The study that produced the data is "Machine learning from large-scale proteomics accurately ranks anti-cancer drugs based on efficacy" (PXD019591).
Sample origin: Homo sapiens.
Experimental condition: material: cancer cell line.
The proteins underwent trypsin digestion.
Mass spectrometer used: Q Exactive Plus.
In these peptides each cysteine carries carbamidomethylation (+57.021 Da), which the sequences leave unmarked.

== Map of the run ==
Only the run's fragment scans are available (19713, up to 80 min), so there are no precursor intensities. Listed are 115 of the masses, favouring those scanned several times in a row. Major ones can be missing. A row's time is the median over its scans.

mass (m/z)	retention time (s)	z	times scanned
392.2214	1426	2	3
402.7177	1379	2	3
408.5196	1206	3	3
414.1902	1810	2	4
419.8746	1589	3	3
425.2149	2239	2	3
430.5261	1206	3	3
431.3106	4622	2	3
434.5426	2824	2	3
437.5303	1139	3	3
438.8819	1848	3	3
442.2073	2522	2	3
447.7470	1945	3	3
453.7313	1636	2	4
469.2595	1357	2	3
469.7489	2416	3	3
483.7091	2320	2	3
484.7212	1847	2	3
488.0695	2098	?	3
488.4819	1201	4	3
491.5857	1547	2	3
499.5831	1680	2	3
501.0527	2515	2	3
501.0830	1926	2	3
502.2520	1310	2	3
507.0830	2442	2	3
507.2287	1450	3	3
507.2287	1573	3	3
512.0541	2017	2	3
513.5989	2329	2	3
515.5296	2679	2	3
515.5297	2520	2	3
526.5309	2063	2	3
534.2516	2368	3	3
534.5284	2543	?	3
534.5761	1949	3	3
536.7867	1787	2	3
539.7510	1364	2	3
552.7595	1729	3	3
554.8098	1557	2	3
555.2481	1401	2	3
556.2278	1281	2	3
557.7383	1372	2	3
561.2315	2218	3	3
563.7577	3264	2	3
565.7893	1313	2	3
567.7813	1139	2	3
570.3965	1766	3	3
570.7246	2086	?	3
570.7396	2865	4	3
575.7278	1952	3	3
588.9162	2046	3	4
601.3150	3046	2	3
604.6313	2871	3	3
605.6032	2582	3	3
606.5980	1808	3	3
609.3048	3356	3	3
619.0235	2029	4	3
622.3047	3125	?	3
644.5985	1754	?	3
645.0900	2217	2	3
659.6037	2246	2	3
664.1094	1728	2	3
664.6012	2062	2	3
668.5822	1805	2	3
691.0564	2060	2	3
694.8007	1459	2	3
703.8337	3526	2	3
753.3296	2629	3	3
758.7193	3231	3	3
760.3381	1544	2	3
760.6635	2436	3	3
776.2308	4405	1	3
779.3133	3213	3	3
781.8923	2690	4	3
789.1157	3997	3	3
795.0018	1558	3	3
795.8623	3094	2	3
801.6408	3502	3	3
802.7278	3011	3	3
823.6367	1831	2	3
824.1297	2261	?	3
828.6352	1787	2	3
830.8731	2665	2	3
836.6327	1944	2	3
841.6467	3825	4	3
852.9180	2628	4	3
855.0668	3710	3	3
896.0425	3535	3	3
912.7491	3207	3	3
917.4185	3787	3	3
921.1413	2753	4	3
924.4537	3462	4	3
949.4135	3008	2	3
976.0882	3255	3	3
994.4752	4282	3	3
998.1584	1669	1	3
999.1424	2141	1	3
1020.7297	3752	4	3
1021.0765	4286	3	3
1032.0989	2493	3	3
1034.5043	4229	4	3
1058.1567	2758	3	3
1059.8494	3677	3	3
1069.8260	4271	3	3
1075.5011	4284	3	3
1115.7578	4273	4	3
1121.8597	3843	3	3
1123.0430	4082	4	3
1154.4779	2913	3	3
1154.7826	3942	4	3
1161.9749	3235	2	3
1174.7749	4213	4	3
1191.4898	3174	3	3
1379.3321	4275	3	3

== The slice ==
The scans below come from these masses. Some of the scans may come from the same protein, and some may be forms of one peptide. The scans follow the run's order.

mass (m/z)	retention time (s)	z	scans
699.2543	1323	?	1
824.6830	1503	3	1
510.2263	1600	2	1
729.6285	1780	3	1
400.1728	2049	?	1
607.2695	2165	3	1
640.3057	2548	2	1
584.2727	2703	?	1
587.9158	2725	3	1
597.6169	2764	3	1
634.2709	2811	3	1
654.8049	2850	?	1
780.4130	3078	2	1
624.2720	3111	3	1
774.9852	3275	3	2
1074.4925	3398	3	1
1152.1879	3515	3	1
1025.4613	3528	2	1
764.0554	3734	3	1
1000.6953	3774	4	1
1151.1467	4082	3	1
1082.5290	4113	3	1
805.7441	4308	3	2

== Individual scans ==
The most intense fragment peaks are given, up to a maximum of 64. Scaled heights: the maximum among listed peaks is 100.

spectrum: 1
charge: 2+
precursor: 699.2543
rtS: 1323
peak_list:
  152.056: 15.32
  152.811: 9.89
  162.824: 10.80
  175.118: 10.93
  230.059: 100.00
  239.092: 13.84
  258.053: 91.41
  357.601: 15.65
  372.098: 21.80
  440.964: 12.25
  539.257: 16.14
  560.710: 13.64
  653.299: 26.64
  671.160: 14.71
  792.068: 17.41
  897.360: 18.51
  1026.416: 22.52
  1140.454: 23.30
Peak annotations: 175.118 -> y1, 372.098 -> b2, 1026.416 -> y8
Assignment: Y(ph)QCTFEGCPR (weak, 60%)
Protein: Metal regulatory transcription factor 1 (MTF1, Q14872), if the peptide is right

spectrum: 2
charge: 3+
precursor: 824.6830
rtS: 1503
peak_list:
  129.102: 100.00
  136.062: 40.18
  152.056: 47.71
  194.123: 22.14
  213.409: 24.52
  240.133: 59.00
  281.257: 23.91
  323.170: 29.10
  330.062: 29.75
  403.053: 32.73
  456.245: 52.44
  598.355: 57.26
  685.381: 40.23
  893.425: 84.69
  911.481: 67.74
Peak annotations: none
Assignment: unidentified

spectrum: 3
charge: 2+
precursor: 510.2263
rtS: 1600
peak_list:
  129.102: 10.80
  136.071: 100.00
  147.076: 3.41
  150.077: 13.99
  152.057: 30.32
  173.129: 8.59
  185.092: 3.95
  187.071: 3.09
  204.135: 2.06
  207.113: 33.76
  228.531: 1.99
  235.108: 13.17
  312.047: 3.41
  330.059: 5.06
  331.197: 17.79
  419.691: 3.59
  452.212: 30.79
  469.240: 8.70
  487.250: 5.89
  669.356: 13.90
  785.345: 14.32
Peak annotations: 129.102 -> y1-H2O, 207.113 -> a2, 235.108 -> b2, 331.197 -> y3, 419.691 -> y8-H2O^2, 487.250 -> y5-H3PO4, 785.345 -> y7
Assignment: YATVSS(ph)PSK (moderate, 65%) or YATVS(ph)SPSK (very weak, 20%)
Too few site-determining ions to place the modification firmly.
Protein: OTU domain-containing protein 4 (OTUD4, Q01804)

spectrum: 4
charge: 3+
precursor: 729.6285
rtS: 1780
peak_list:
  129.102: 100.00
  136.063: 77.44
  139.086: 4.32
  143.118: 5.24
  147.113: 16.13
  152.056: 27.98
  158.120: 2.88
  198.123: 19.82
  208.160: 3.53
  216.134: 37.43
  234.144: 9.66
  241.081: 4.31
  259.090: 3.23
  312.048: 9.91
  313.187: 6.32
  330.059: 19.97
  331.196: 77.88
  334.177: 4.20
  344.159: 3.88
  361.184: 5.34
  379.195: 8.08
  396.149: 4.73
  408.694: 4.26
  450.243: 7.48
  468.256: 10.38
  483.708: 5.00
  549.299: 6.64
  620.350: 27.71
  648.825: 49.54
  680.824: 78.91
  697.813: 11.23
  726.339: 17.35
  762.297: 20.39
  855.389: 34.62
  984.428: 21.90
Peak annotations: 129.102 -> y1-H2O, 147.113 -> y1, 198.123 -> b2-H2O, 216.134 -> b2, 234.144 -> y2, 313.187 -> y3-H2O, 331.196 -> y3, 334.177 -> int. YGL, 361.184 -> b3-H2O, 379.195 -> b3, 396.149 -> int. EEH, 450.243 -> y4-H2O, 468.256 -> y4, 483.708 -> y8-H2O^2, 549.299 -> b5, 726.339 -> y6, 855.389 -> y7, 984.428 -> y8
Assignment: SKYGLQDS(ph)DEEEEEHPSK (very strong, 98%)
Protein: Nuclear pore complex protein Nup98-Nup96 (NUP98, P52948)

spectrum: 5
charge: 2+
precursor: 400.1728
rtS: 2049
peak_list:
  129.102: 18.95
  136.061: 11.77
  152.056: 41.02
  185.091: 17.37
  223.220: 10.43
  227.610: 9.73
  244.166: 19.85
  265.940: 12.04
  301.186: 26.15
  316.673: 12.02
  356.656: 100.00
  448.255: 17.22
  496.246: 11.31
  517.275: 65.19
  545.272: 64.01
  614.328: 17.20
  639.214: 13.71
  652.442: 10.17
Peak annotations: 129.102 -> y1-H2O, 185.091 -> b2, 244.166 -> y2, 301.186 -> y3, 356.656 -> y6^2, 448.255 -> y4, 517.275 -> y5-H3PO4, 614.328 -> y6-H3PO4
Assignment: SPS(ph)FGPK (strong, 95%)
Protein: SLIT and NTRK-like protein 6 (SLITRK6, Q9H5Y7)

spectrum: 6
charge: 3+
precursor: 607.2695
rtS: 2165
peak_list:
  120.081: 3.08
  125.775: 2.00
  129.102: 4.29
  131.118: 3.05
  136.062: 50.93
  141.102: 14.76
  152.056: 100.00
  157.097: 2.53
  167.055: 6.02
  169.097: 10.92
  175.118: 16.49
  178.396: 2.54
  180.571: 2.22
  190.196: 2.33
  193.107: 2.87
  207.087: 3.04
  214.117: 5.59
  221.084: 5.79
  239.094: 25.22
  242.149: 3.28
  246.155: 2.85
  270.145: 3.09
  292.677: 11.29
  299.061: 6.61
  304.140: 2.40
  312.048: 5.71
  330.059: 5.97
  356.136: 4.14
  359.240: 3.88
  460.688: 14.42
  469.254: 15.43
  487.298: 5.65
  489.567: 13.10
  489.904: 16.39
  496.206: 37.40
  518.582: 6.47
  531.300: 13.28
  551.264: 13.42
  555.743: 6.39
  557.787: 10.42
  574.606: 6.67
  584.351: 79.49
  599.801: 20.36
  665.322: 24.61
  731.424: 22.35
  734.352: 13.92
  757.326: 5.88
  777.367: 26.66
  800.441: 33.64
Peak annotations: 120.081 -> immonium F, 141.102 -> a2, 169.097 -> b2, 175.118 -> y1, 242.149 -> int. QL, 246.155 -> y2, 292.677 -> y5^2, 356.136 -> int. SHM, 359.240 -> y3, 469.254 -> y8-H3PO4^2, 487.298 -> y4, 496.206 -> b10-H3PO4^2, 574.606 -> parent-H3PO4^3, 584.351 -> y5, 599.801 -> y11-H3PO4^2, 665.322 -> y12-H3PO4^2, 731.424 -> y6, 777.367 -> y14-H3PO4^2, 800.441 -> y7-H3PO4
Assignment: APSHMSSSHS(ph)FPQLAR (very strong, 98%)
Protein: Angiomotin-like protein 2 (AMOTL2, Q9Y2J4)

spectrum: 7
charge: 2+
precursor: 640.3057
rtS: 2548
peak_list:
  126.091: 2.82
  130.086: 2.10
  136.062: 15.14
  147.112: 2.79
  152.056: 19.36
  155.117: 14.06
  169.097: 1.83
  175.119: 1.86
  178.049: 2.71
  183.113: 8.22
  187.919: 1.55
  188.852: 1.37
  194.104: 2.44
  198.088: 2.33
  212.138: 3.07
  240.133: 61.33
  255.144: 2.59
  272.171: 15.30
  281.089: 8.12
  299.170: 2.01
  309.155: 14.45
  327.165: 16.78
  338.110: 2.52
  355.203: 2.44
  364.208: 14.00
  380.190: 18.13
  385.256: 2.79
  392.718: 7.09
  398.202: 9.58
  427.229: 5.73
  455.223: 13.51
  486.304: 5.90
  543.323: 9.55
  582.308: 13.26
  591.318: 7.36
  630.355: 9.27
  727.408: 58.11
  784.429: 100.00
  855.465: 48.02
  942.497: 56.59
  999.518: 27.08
Peak annotations: 175.119 -> y1, 183.113 -> b2-H3PO4, 240.133 -> b3-H3PO4, 255.144 -> y2-NH3, 272.171 -> y2, 281.089 -> b2, 327.165 -> b4-H3PO4, 338.110 -> b3, 355.203 -> y7-H2O^2, 364.208 -> y7^2, 385.256 -> y3, 392.718 -> y8^2, 398.202 -> b5-H3PO4, 455.223 -> b6-H3PO4, 486.304 -> y4, 543.323 -> y5, 591.318 -> parent-H3PO4^2, 630.355 -> y6, 727.408 -> y7, 784.429 -> y8, 855.465 -> y9, 942.497 -> y10, 999.518 -> y11
Assignment: S(ph)LGSAGPSGTLPR (very strong, 99%)
Protein: RelA-associated inhibitor (PPP1R13L, Q8WUF5)

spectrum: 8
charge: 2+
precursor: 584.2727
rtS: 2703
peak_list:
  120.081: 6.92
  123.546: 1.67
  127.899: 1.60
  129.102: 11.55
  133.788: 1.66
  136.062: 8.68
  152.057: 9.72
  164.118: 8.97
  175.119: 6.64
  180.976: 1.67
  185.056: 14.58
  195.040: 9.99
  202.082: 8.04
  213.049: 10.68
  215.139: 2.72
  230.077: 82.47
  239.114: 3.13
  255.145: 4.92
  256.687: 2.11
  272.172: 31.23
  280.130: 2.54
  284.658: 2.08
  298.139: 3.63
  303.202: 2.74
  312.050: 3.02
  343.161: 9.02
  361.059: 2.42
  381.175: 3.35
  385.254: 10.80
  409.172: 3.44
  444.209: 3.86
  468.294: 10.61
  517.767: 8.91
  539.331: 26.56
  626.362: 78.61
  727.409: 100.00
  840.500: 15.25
Peak annotations: 175.119 -> y1, 202.082 -> a2, 213.049 -> b2-NH3, 215.139 -> int. LT, 230.077 -> b2, 255.145 -> y2-NH3, 272.172 -> y2, 343.161 -> b3, 385.254 -> y3, 444.209 -> b4, 468.294 -> y4-H3PO4, 539.331 -> y5-H3PO4, 626.362 -> y6-H3PO4, 727.409 -> y7-H3PO4, 840.500 -> y8-H3PO4
Assignment: DNLTSAT(ph)LPR (strong, 95%)
Protein: RelA-associated inhibitor (PPP1R13L, Q8WUF5)

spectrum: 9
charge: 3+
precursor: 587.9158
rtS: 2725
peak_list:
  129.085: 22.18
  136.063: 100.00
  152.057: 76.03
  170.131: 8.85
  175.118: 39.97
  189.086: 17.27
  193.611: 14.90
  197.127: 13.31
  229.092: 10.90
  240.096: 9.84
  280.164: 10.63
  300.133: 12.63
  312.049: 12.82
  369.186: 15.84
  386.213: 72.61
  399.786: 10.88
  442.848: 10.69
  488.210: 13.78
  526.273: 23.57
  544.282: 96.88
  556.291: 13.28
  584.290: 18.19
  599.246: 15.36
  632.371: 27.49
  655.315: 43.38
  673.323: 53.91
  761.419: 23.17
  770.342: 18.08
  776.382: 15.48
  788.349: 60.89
Peak annotations: 175.118 -> y1, 189.086 -> b2, 193.611 -> y3^2, 369.186 -> y3-NH3, 386.213 -> y3, 526.273 -> y5-H2O, 544.282 -> y5, 655.315 -> y6-H2O, 673.323 -> y6, 770.342 -> y7-H2O, 788.349 -> y7
Assignment: TSS(ph)FTEQLDEGTPNR (weak, 50%) or TSSFT(ph)EQLDEGTPNR (very weak, 30%)
Too few site-determining ions to place the modification firmly.
Protein: Golgin subfamily A member 4 (GOLGA4, Q13439), if the peptide is right

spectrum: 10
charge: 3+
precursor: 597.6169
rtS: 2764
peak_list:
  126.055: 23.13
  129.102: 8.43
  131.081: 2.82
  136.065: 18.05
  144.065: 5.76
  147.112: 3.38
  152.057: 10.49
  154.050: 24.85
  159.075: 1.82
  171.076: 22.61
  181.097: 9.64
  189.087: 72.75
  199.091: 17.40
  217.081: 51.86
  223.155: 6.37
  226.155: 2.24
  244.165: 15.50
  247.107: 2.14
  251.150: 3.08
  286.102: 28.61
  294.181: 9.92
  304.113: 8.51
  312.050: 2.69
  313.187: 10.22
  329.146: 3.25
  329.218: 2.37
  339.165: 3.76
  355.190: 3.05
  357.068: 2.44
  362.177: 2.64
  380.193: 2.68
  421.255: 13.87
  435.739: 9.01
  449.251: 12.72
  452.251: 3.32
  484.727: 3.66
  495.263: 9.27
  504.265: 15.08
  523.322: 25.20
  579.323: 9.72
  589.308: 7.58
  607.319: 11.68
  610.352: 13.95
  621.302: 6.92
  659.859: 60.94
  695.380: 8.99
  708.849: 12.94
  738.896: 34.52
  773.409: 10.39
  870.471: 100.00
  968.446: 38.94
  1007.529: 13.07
Peak annotations: 129.102 -> y1-H2O, 131.081 -> int. SA-CO, 147.112 -> y1, 159.075 -> int. SA, 189.087 -> a2, 217.081 -> b2, 223.155 -> int. LH-CO, 226.155 -> y2-H2O, 244.165 -> y2, 251.150 -> int. LH, 286.102 -> b3-H2O, 304.113 -> b3, 313.187 -> y3-H3PO4, 435.739 -> y8-H3PO4^2, 449.251 -> int. PTLH, 484.727 -> y8^2, 504.265 -> y9-H3PO4^2, 523.322 -> y5-H3PO4, 610.352 -> y6-H3PO4, 621.302 -> y5, 659.859 -> y12-H3PO4^2, 695.380 -> y13-H3PO4^2, 708.849 -> y12^2, 738.896 -> y14-H3PO4^2, 870.471 -> y8-H3PO4, 968.446 -> y8, 1007.529 -> y9-H3PO4
Assignment: SESAPTLHPYSPLS(ph)PK (very strong, 99%)
Protein: RelA-associated inhibitor (PPP1R13L, Q8WUF5)

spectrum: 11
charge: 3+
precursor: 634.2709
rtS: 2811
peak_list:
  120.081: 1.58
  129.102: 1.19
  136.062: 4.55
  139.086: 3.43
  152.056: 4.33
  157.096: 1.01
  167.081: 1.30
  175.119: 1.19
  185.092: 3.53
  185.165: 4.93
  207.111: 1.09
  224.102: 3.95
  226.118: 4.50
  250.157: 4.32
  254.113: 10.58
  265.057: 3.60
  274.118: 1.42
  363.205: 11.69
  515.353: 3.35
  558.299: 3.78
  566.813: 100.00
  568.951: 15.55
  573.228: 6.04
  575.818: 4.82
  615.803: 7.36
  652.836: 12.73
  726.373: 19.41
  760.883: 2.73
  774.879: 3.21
Peak annotations: 120.081 -> immonium F, 157.096 -> int. PS-CO, 167.081 -> b2-H3PO4, 175.119 -> y1, 185.092 -> int. PS, 226.118 -> int. PQ, 250.157 -> y4^2, 254.113 -> b3-H3PO4, 265.057 -> b2, 363.205 -> y6^2, 566.813 -> y10-H3PO4^2, 573.228 -> b6-H3PO4, 615.803 -> y10^2, 652.836 -> y12-H3PO4^2, 726.373 -> y13-H3PO4^2
Assignment: S(ph)PSFGDPQLS(ph)PEARPR (moderate, 80%) or SPS(ph)FGDPQLS(ph)PEARPR (very weak, 10%)
Too few site-determining ions to place the modification firmly.
Protein: a variant or close relative of Supervillin (SVIL, O95425)

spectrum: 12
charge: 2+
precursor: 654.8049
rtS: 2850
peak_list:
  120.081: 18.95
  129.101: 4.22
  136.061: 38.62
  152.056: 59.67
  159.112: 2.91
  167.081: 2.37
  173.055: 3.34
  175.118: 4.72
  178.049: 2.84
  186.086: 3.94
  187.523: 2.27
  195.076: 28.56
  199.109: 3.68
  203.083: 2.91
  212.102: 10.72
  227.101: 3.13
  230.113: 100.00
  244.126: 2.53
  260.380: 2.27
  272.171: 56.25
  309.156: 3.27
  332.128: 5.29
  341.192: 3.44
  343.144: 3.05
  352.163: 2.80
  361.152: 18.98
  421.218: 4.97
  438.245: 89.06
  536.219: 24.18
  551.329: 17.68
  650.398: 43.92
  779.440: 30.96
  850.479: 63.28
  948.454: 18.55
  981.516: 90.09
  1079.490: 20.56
Peak annotations: 175.118 -> y1, 203.083 -> int. MA, 212.102 -> b2-H2O, 230.113 -> b2, 272.171 -> y2, 332.128 -> int. MAE, 341.192 -> y3-H3PO4, 343.144 -> b3-H2O, 361.152 -> b3, 438.245 -> y4-H3PO4, 536.219 -> y4, 551.329 -> y5-H3PO4, 650.398 -> y6-H3PO4, 779.440 -> y7-H3PO4, 850.479 -> y8-H3PO4, 948.454 -> y8, 981.516 -> y9-H3PO4, 1079.490 -> y9
Assignment: TQMAEVLPS(ph)PR (very strong, 99%)
Protein: DNA topoisomerase 2-alpha (TOP2A, P11388)

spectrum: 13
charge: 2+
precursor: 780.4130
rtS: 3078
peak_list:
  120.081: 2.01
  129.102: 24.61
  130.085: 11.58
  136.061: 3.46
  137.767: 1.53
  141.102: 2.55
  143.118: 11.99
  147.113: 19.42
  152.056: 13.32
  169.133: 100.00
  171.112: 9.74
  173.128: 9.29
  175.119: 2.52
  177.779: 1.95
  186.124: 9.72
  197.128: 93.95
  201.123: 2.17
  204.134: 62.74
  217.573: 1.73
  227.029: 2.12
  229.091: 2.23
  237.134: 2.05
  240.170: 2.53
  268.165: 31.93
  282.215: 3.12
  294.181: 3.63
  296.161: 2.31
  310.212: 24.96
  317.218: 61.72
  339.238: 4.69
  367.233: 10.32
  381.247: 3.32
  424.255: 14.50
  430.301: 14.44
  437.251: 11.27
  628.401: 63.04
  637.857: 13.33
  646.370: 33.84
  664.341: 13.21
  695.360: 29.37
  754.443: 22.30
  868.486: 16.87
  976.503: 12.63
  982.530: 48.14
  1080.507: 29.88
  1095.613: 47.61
Peak annotations: 129.102 -> y1-H2O, 130.085 -> y1-NH3, 143.118 -> a2, 147.113 -> y1, 169.133 -> int. PV-CO, 171.112 -> b2, 186.124 -> y2-H2O, 197.128 -> int. PV, 204.134 -> y2, 229.091 -> int. NN, 240.170 -> a3, 268.165 -> b3, 310.212 -> int. PVI, 317.218 -> y3, 339.238 -> a4, 367.233 -> b4, 381.247 -> int. APVI, 424.255 -> int. PVIN, 430.301 -> y4, 628.401 -> y6, 646.370 -> y13-H3PO4^2, 695.360 -> y13^2, 754.443 -> y8-H3PO4, 868.486 -> y9-H3PO4, 982.530 -> y10-H3PO4, 1080.507 -> y10, 1095.613 -> y11-H3PO4
Assignment: VAPVINNGS(ph)PTILGK (very strong, 99%)
Protein: Metastasis-associated protein MTA1 (MTA1, Q13330)

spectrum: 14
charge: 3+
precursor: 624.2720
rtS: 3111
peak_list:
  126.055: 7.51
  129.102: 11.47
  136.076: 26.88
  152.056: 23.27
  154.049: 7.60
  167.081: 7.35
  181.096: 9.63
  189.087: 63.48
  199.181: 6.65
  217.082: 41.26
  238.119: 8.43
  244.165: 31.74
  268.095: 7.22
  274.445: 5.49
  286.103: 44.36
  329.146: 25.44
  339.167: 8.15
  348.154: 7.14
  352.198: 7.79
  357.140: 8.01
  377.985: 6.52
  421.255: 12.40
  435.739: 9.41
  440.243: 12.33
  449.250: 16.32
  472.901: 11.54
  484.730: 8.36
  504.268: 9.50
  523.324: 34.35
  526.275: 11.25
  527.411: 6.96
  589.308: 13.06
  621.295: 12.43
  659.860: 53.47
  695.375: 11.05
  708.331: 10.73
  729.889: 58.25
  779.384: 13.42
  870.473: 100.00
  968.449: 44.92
Relative to scan 10, the neutral mass is about 79.97 Da heavier. The peaks in common include that scan's b2, y2, y5, y8 and y8^2.
Peak annotations: 129.102 -> y1-H2O, 136.076 -> immonium Y, 189.087 -> a2, 217.082 -> b2, 244.165 -> y2, 286.103 -> b3-H3PO4, 348.154 -> int. PYS, 352.198 -> int. TLH, 357.140 -> b4-H3PO4, 435.739 -> y8-H3PO4^2, 449.250 -> int. PTLH, 484.730 -> y8^2, 504.268 -> y9-H3PO4^2, 523.324 -> y5-H3PO4, 621.295 -> y5, 659.860 -> y12-H3PO4^2, 695.375 -> y13-H3PO4^2, 708.331 -> y6, 870.473 -> y8-H3PO4, 968.449 -> y8
Assignment: SES(ph)APTLHPYSPLS(ph)PK (strong, 90%) or S(ph)ESAPTLHPYSPLS(ph)PK (very weak, 5%)
Too few site-determining ions to place the modification firmly.
Protein: RelA-associated inhibitor (PPP1R13L, Q8WUF5)

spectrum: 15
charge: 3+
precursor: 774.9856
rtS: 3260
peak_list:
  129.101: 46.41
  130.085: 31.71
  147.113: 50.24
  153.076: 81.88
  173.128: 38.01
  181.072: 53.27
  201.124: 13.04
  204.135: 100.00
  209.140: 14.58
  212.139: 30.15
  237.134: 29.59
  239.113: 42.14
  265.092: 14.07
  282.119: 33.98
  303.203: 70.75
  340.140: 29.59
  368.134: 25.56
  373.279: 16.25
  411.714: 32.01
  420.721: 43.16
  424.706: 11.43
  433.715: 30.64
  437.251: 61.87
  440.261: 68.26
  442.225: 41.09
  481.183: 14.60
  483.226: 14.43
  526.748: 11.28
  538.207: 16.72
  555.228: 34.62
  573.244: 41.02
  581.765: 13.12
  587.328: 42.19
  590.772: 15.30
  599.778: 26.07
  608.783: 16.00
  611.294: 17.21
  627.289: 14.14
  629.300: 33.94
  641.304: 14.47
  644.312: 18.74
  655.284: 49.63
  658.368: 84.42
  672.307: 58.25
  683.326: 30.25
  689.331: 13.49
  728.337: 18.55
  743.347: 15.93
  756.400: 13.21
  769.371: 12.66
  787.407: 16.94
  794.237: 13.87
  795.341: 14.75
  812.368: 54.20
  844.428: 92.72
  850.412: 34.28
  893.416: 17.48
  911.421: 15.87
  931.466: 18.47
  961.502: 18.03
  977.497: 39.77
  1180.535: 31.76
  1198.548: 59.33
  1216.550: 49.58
Peak annotations: none
Assignment: no confident match

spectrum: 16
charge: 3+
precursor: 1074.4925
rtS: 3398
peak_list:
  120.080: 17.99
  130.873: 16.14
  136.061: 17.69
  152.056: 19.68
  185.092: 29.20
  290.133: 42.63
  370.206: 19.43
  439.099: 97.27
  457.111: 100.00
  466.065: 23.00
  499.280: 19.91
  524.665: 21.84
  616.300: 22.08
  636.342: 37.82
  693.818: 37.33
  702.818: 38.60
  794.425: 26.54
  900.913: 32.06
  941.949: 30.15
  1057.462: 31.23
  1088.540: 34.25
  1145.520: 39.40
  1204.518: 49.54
Peak annotations: 120.080 -> immonium F, 499.280 -> b5, 636.342 -> b6, 693.818 -> b12-H2O^2, 702.818 -> b12^2, 900.913 -> b16-NH3^2, 1057.462 -> y9, 1145.520 -> b9, 1204.518 -> y10
Assignment: KGDVVHCWYTGTLQDGTVFDTNIQTS(ph)AK (very weak, 30%) or KGDVVHCWYTGTLQDGTVFDTNIQT(ph)SAK (very weak, 20%) or KGDVVHCWYTGTLQDGTVFDT(ph)NIQTSAK (very weak, 10%)
Too few site-determining ions to place the modification firmly.
Protein: Peptidyl-prolyl cis-trans isomerase FKBP3 (FKBP3, Q00688), if the peptide is right

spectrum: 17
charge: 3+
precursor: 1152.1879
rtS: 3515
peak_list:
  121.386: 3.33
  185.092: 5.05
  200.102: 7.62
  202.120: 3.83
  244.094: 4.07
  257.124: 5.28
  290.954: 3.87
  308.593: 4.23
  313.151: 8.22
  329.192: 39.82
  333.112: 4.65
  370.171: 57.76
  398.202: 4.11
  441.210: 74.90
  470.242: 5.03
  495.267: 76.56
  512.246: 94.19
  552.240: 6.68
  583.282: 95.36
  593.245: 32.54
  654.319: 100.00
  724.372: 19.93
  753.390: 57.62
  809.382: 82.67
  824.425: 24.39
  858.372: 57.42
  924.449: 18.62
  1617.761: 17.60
Peak annotations: 185.092 -> b2, 200.102 -> int. AQ, 244.094 -> int. EN, 257.124 -> int. AQG, 313.151 -> b3, 329.192 -> y3, 370.171 -> b4, 441.210 -> b5, 495.267 -> y5-H3PO4, 512.246 -> b6, 552.240 -> int. PGPGEN, 583.282 -> b7, 593.245 -> y5, 654.319 -> b8, 724.372 -> y8-H3PO4, 753.390 -> b9, 809.382 -> y18-H3PO4^2, 824.425 -> b10, 858.372 -> y18^2, 924.449 -> y10-H3PO4, 1617.761 -> y18-H3PO4
Assignment: (ac)-AAQGAAAAVAAGTSGVAGEGEPGPGENAAAEGTAPS(ph)PGR (strong, 90%)
Protein: Histone acetyltransferase KAT8 (KAT8, Q9H7Z6)

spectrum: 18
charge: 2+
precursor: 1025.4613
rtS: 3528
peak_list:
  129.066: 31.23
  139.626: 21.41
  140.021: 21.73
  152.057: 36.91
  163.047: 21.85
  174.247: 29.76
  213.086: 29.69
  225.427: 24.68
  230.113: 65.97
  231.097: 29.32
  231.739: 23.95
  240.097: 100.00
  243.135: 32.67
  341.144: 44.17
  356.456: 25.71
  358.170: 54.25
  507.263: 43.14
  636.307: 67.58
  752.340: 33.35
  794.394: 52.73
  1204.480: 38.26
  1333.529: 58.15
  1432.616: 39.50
Peak annotations: 213.086 -> int. PD, 230.113 -> y2-H2O, 231.097 -> y2-NH3, 358.170 -> y3-H2O, 507.263 -> b5, 636.307 -> b6, 1204.480 -> b10, 1333.529 -> b11, 1432.616 -> b12
Assignment: ANLHAEPDY(ph)LEVLEQQT (strong, 90%)
Protein: SLIT and NTRK-like protein 6 (SLITRK6, Q9H5Y7)

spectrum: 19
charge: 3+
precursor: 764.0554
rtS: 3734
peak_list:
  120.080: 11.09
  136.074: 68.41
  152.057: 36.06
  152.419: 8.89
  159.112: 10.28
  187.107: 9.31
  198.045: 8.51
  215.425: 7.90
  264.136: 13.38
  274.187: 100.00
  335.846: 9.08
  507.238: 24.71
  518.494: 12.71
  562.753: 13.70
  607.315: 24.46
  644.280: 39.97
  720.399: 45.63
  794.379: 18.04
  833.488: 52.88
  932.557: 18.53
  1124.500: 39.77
Peak annotations: 120.080 -> immonium F, 136.074 -> immonium Y, 159.112 -> int. SV-CO, 187.107 -> int. SV, 274.187 -> y2, 562.753 -> b10^2, 607.315 -> y5, 644.280 -> b11^2, 720.399 -> y6, 833.488 -> y7, 932.557 -> y8, 1124.500 -> b10
Assignment: ASVM(ox)LEHDPQYAVILAFDVR (strong, 90%)
Protein: Eukaryotic translation initiation factor 5B (EIF5B, O60841)

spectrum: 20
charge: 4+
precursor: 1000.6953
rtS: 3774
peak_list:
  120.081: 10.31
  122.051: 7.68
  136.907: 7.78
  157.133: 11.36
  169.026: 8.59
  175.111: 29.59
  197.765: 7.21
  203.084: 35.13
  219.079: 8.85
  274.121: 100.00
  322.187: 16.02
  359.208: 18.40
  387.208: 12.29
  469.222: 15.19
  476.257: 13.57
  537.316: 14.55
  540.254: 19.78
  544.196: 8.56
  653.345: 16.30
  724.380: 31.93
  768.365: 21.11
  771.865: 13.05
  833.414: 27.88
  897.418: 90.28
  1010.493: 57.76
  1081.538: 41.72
Peak annotations: 120.081 -> immonium F, 203.084 -> b2, 219.079 -> int. M(ox)A, 274.121 -> b3, 322.187 -> y2, 359.208 -> a4, 387.208 -> b4, 469.222 -> y3, 476.257 -> y4-CH4SO, 540.254 -> y4, 653.345 -> y5, 768.365 -> y6, 833.414 -> y7-CH4SO, 897.418 -> y7, 1010.493 -> y8, 1081.538 -> y9
Assignment: MAAISESNINLCGSHCGVSIGEDGPSQM(ox)ALEDLAM(ox)FR (strong, 90%)
Protein: Transketolase (TKT, P29401)

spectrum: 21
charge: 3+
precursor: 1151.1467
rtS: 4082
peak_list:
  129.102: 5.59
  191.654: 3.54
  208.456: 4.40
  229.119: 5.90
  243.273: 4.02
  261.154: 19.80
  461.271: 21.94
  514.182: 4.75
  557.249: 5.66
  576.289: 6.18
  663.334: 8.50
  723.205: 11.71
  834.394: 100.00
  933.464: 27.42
Peak annotations: 129.102 -> y1-H2O, 229.119 -> b2, 261.154 -> y2, 461.271 -> y4, 663.334 -> y6, 834.394 -> y8, 933.464 -> y9
Assignment: LDLDSSTASFDPPSDMDS(ph)EAEDLVGNSDSLNK (very weak, 10%) or LDLDS(ph)STASFDPPSDMDSEAEDLVGNSDSLNK (very weak, 10%) or LDLDSSTAS(ph)FDPPSDMDSEAEDLVGNSDSLNK (very weak, 10%) or LDLDSSTASFDPPS(ph)DMDSEAEDLVGNSDSLNK (very weak, 10%)
Too few site-determining ions to place the modification firmly.
Protein: Golgin subfamily A member 4 (GOLGA4, Q13439), if the peptide is right

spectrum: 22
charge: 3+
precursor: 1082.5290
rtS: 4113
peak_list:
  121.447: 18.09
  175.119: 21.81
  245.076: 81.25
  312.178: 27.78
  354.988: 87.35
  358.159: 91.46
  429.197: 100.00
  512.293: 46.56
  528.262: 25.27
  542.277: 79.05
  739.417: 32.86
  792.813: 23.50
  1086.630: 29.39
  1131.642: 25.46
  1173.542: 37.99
Peak annotations: 175.119 -> y1, 245.076 -> b2, 312.178 -> y2, 358.159 -> b3, 429.197 -> b4, 512.293 -> y4, 542.277 -> b5, 739.417 -> y6
Assignment: DEIALVLFGTDGTDNPLSGGDQYQNITVHR (strong, 90%)
Protein: X-ray repair cross-complementing protein 5 (XRCC5, P13010)

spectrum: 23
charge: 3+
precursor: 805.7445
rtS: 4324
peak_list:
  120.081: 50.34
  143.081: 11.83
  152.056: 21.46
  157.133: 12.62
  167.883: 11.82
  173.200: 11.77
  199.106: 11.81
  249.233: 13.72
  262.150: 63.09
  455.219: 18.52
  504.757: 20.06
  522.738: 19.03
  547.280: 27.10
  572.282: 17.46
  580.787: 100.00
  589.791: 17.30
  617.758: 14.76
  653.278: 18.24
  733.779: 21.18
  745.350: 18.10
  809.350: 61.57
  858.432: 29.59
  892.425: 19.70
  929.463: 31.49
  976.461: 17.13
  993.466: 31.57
Peak annotations: 262.150 -> y2, 455.219 -> b8^2, 504.757 -> b9^2, 547.280 -> y5, 589.791 -> b11-H2O^2, 745.350 -> y7-CH4SO, 809.350 -> y7, 858.432 -> y8-CH4SO, 892.425 -> b8-NH3, 929.463 -> y9-CH4SO, 993.466 -> y9
Assignment: QDQIHSSIVSTLLALM(ox)DGLDSR (strong, 90%)
Protein: ATPase family AAA domain-containing protein 2 (ATAD2, Q6PL18)

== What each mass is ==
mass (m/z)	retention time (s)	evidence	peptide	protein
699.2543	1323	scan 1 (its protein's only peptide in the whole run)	Y(ph)QCTFEGCPR (uncertain)	MTF1, if the peptide is right (rests on one peptide)
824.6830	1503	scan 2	unknown	-
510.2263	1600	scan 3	YATVSS(ph)PSK (site uncertain)	OTUD4
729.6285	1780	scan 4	SKYGLQDS(ph)DEEEEEHPSK	NUP98
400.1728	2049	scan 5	SPS(ph)FGPK	SLITRK6
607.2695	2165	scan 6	APSHMSSSHS(ph)FPQLAR	AMOTL2
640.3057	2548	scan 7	S(ph)LGSAGPSGTLPR	PPP1R13L
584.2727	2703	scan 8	DNLTSAT(ph)LPR	PPP1R13L
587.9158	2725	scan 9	TSS(ph)FTEQLDEGTPNR (uncertain)	GOLGA4, if the peptide is right
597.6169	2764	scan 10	SESAPTLHPYSPLS(ph)PK	PPP1R13L
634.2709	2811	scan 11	S(ph)PSFGDPQLS(ph)PEARPR (site uncertain)	a variant or close relative of SVIL
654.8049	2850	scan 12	TQMAEVLPS(ph)PR	TOP2A
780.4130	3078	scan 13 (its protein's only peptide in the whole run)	VAPVINNGS(ph)PTILGK	MTA1 (rests on one peptide)
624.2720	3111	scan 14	SES(ph)APTLHPYSPLS(ph)PK (site uncertain)	PPP1R13L
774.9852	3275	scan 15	unknown	-
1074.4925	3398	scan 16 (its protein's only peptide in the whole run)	KGDVVHCWYTGTLQDGTVFDTNIQTS(ph)AK (only a guess)	FKBP3, if the peptide is right (rests on one peptide)
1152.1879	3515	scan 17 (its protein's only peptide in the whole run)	(ac)-AAQGAAAAVAAGTSGVAGEGEPGPGENAAAEGTAPS(ph)PGR	KAT8 (rests on one peptide)
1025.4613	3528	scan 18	ANLHAEPDY(ph)LEVLEQQT	SLITRK6
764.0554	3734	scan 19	ASVM(ox)LEHDPQYAVILAFDVR	EIF5B
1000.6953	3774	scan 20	MAAISESNINLCGSHCGVSIGEDGPSQM(ox)ALEDLAM(ox)FR	TKT
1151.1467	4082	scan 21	LDLDSSTASFDPPSDMDS(ph)EAEDLVGNSDSLNK (only a guess)	GOLGA4, if the peptide is right
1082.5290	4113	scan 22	DEIALVLFGTDGTDNPLSGGDQYQNITVHR	XRCC5
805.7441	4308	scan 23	QDQIHSSIVSTLLALM(ox)DGLDSR	ATAD2

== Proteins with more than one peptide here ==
- Scans 5 and 18: 2 peptides of SLIT and NTRK-like protein 6 (SLITRK6, Q9H5Y7). These scans cover residues 692-698 and 825-841 of its 841 residues.
- Scans 7, 8, 10 and 14: 3 peptides of RelA-associated inhibitor (PPP1R13L, Q8WUF5). These scans cover residues 100-115, 302-311 and 332-344 of its 828 residues.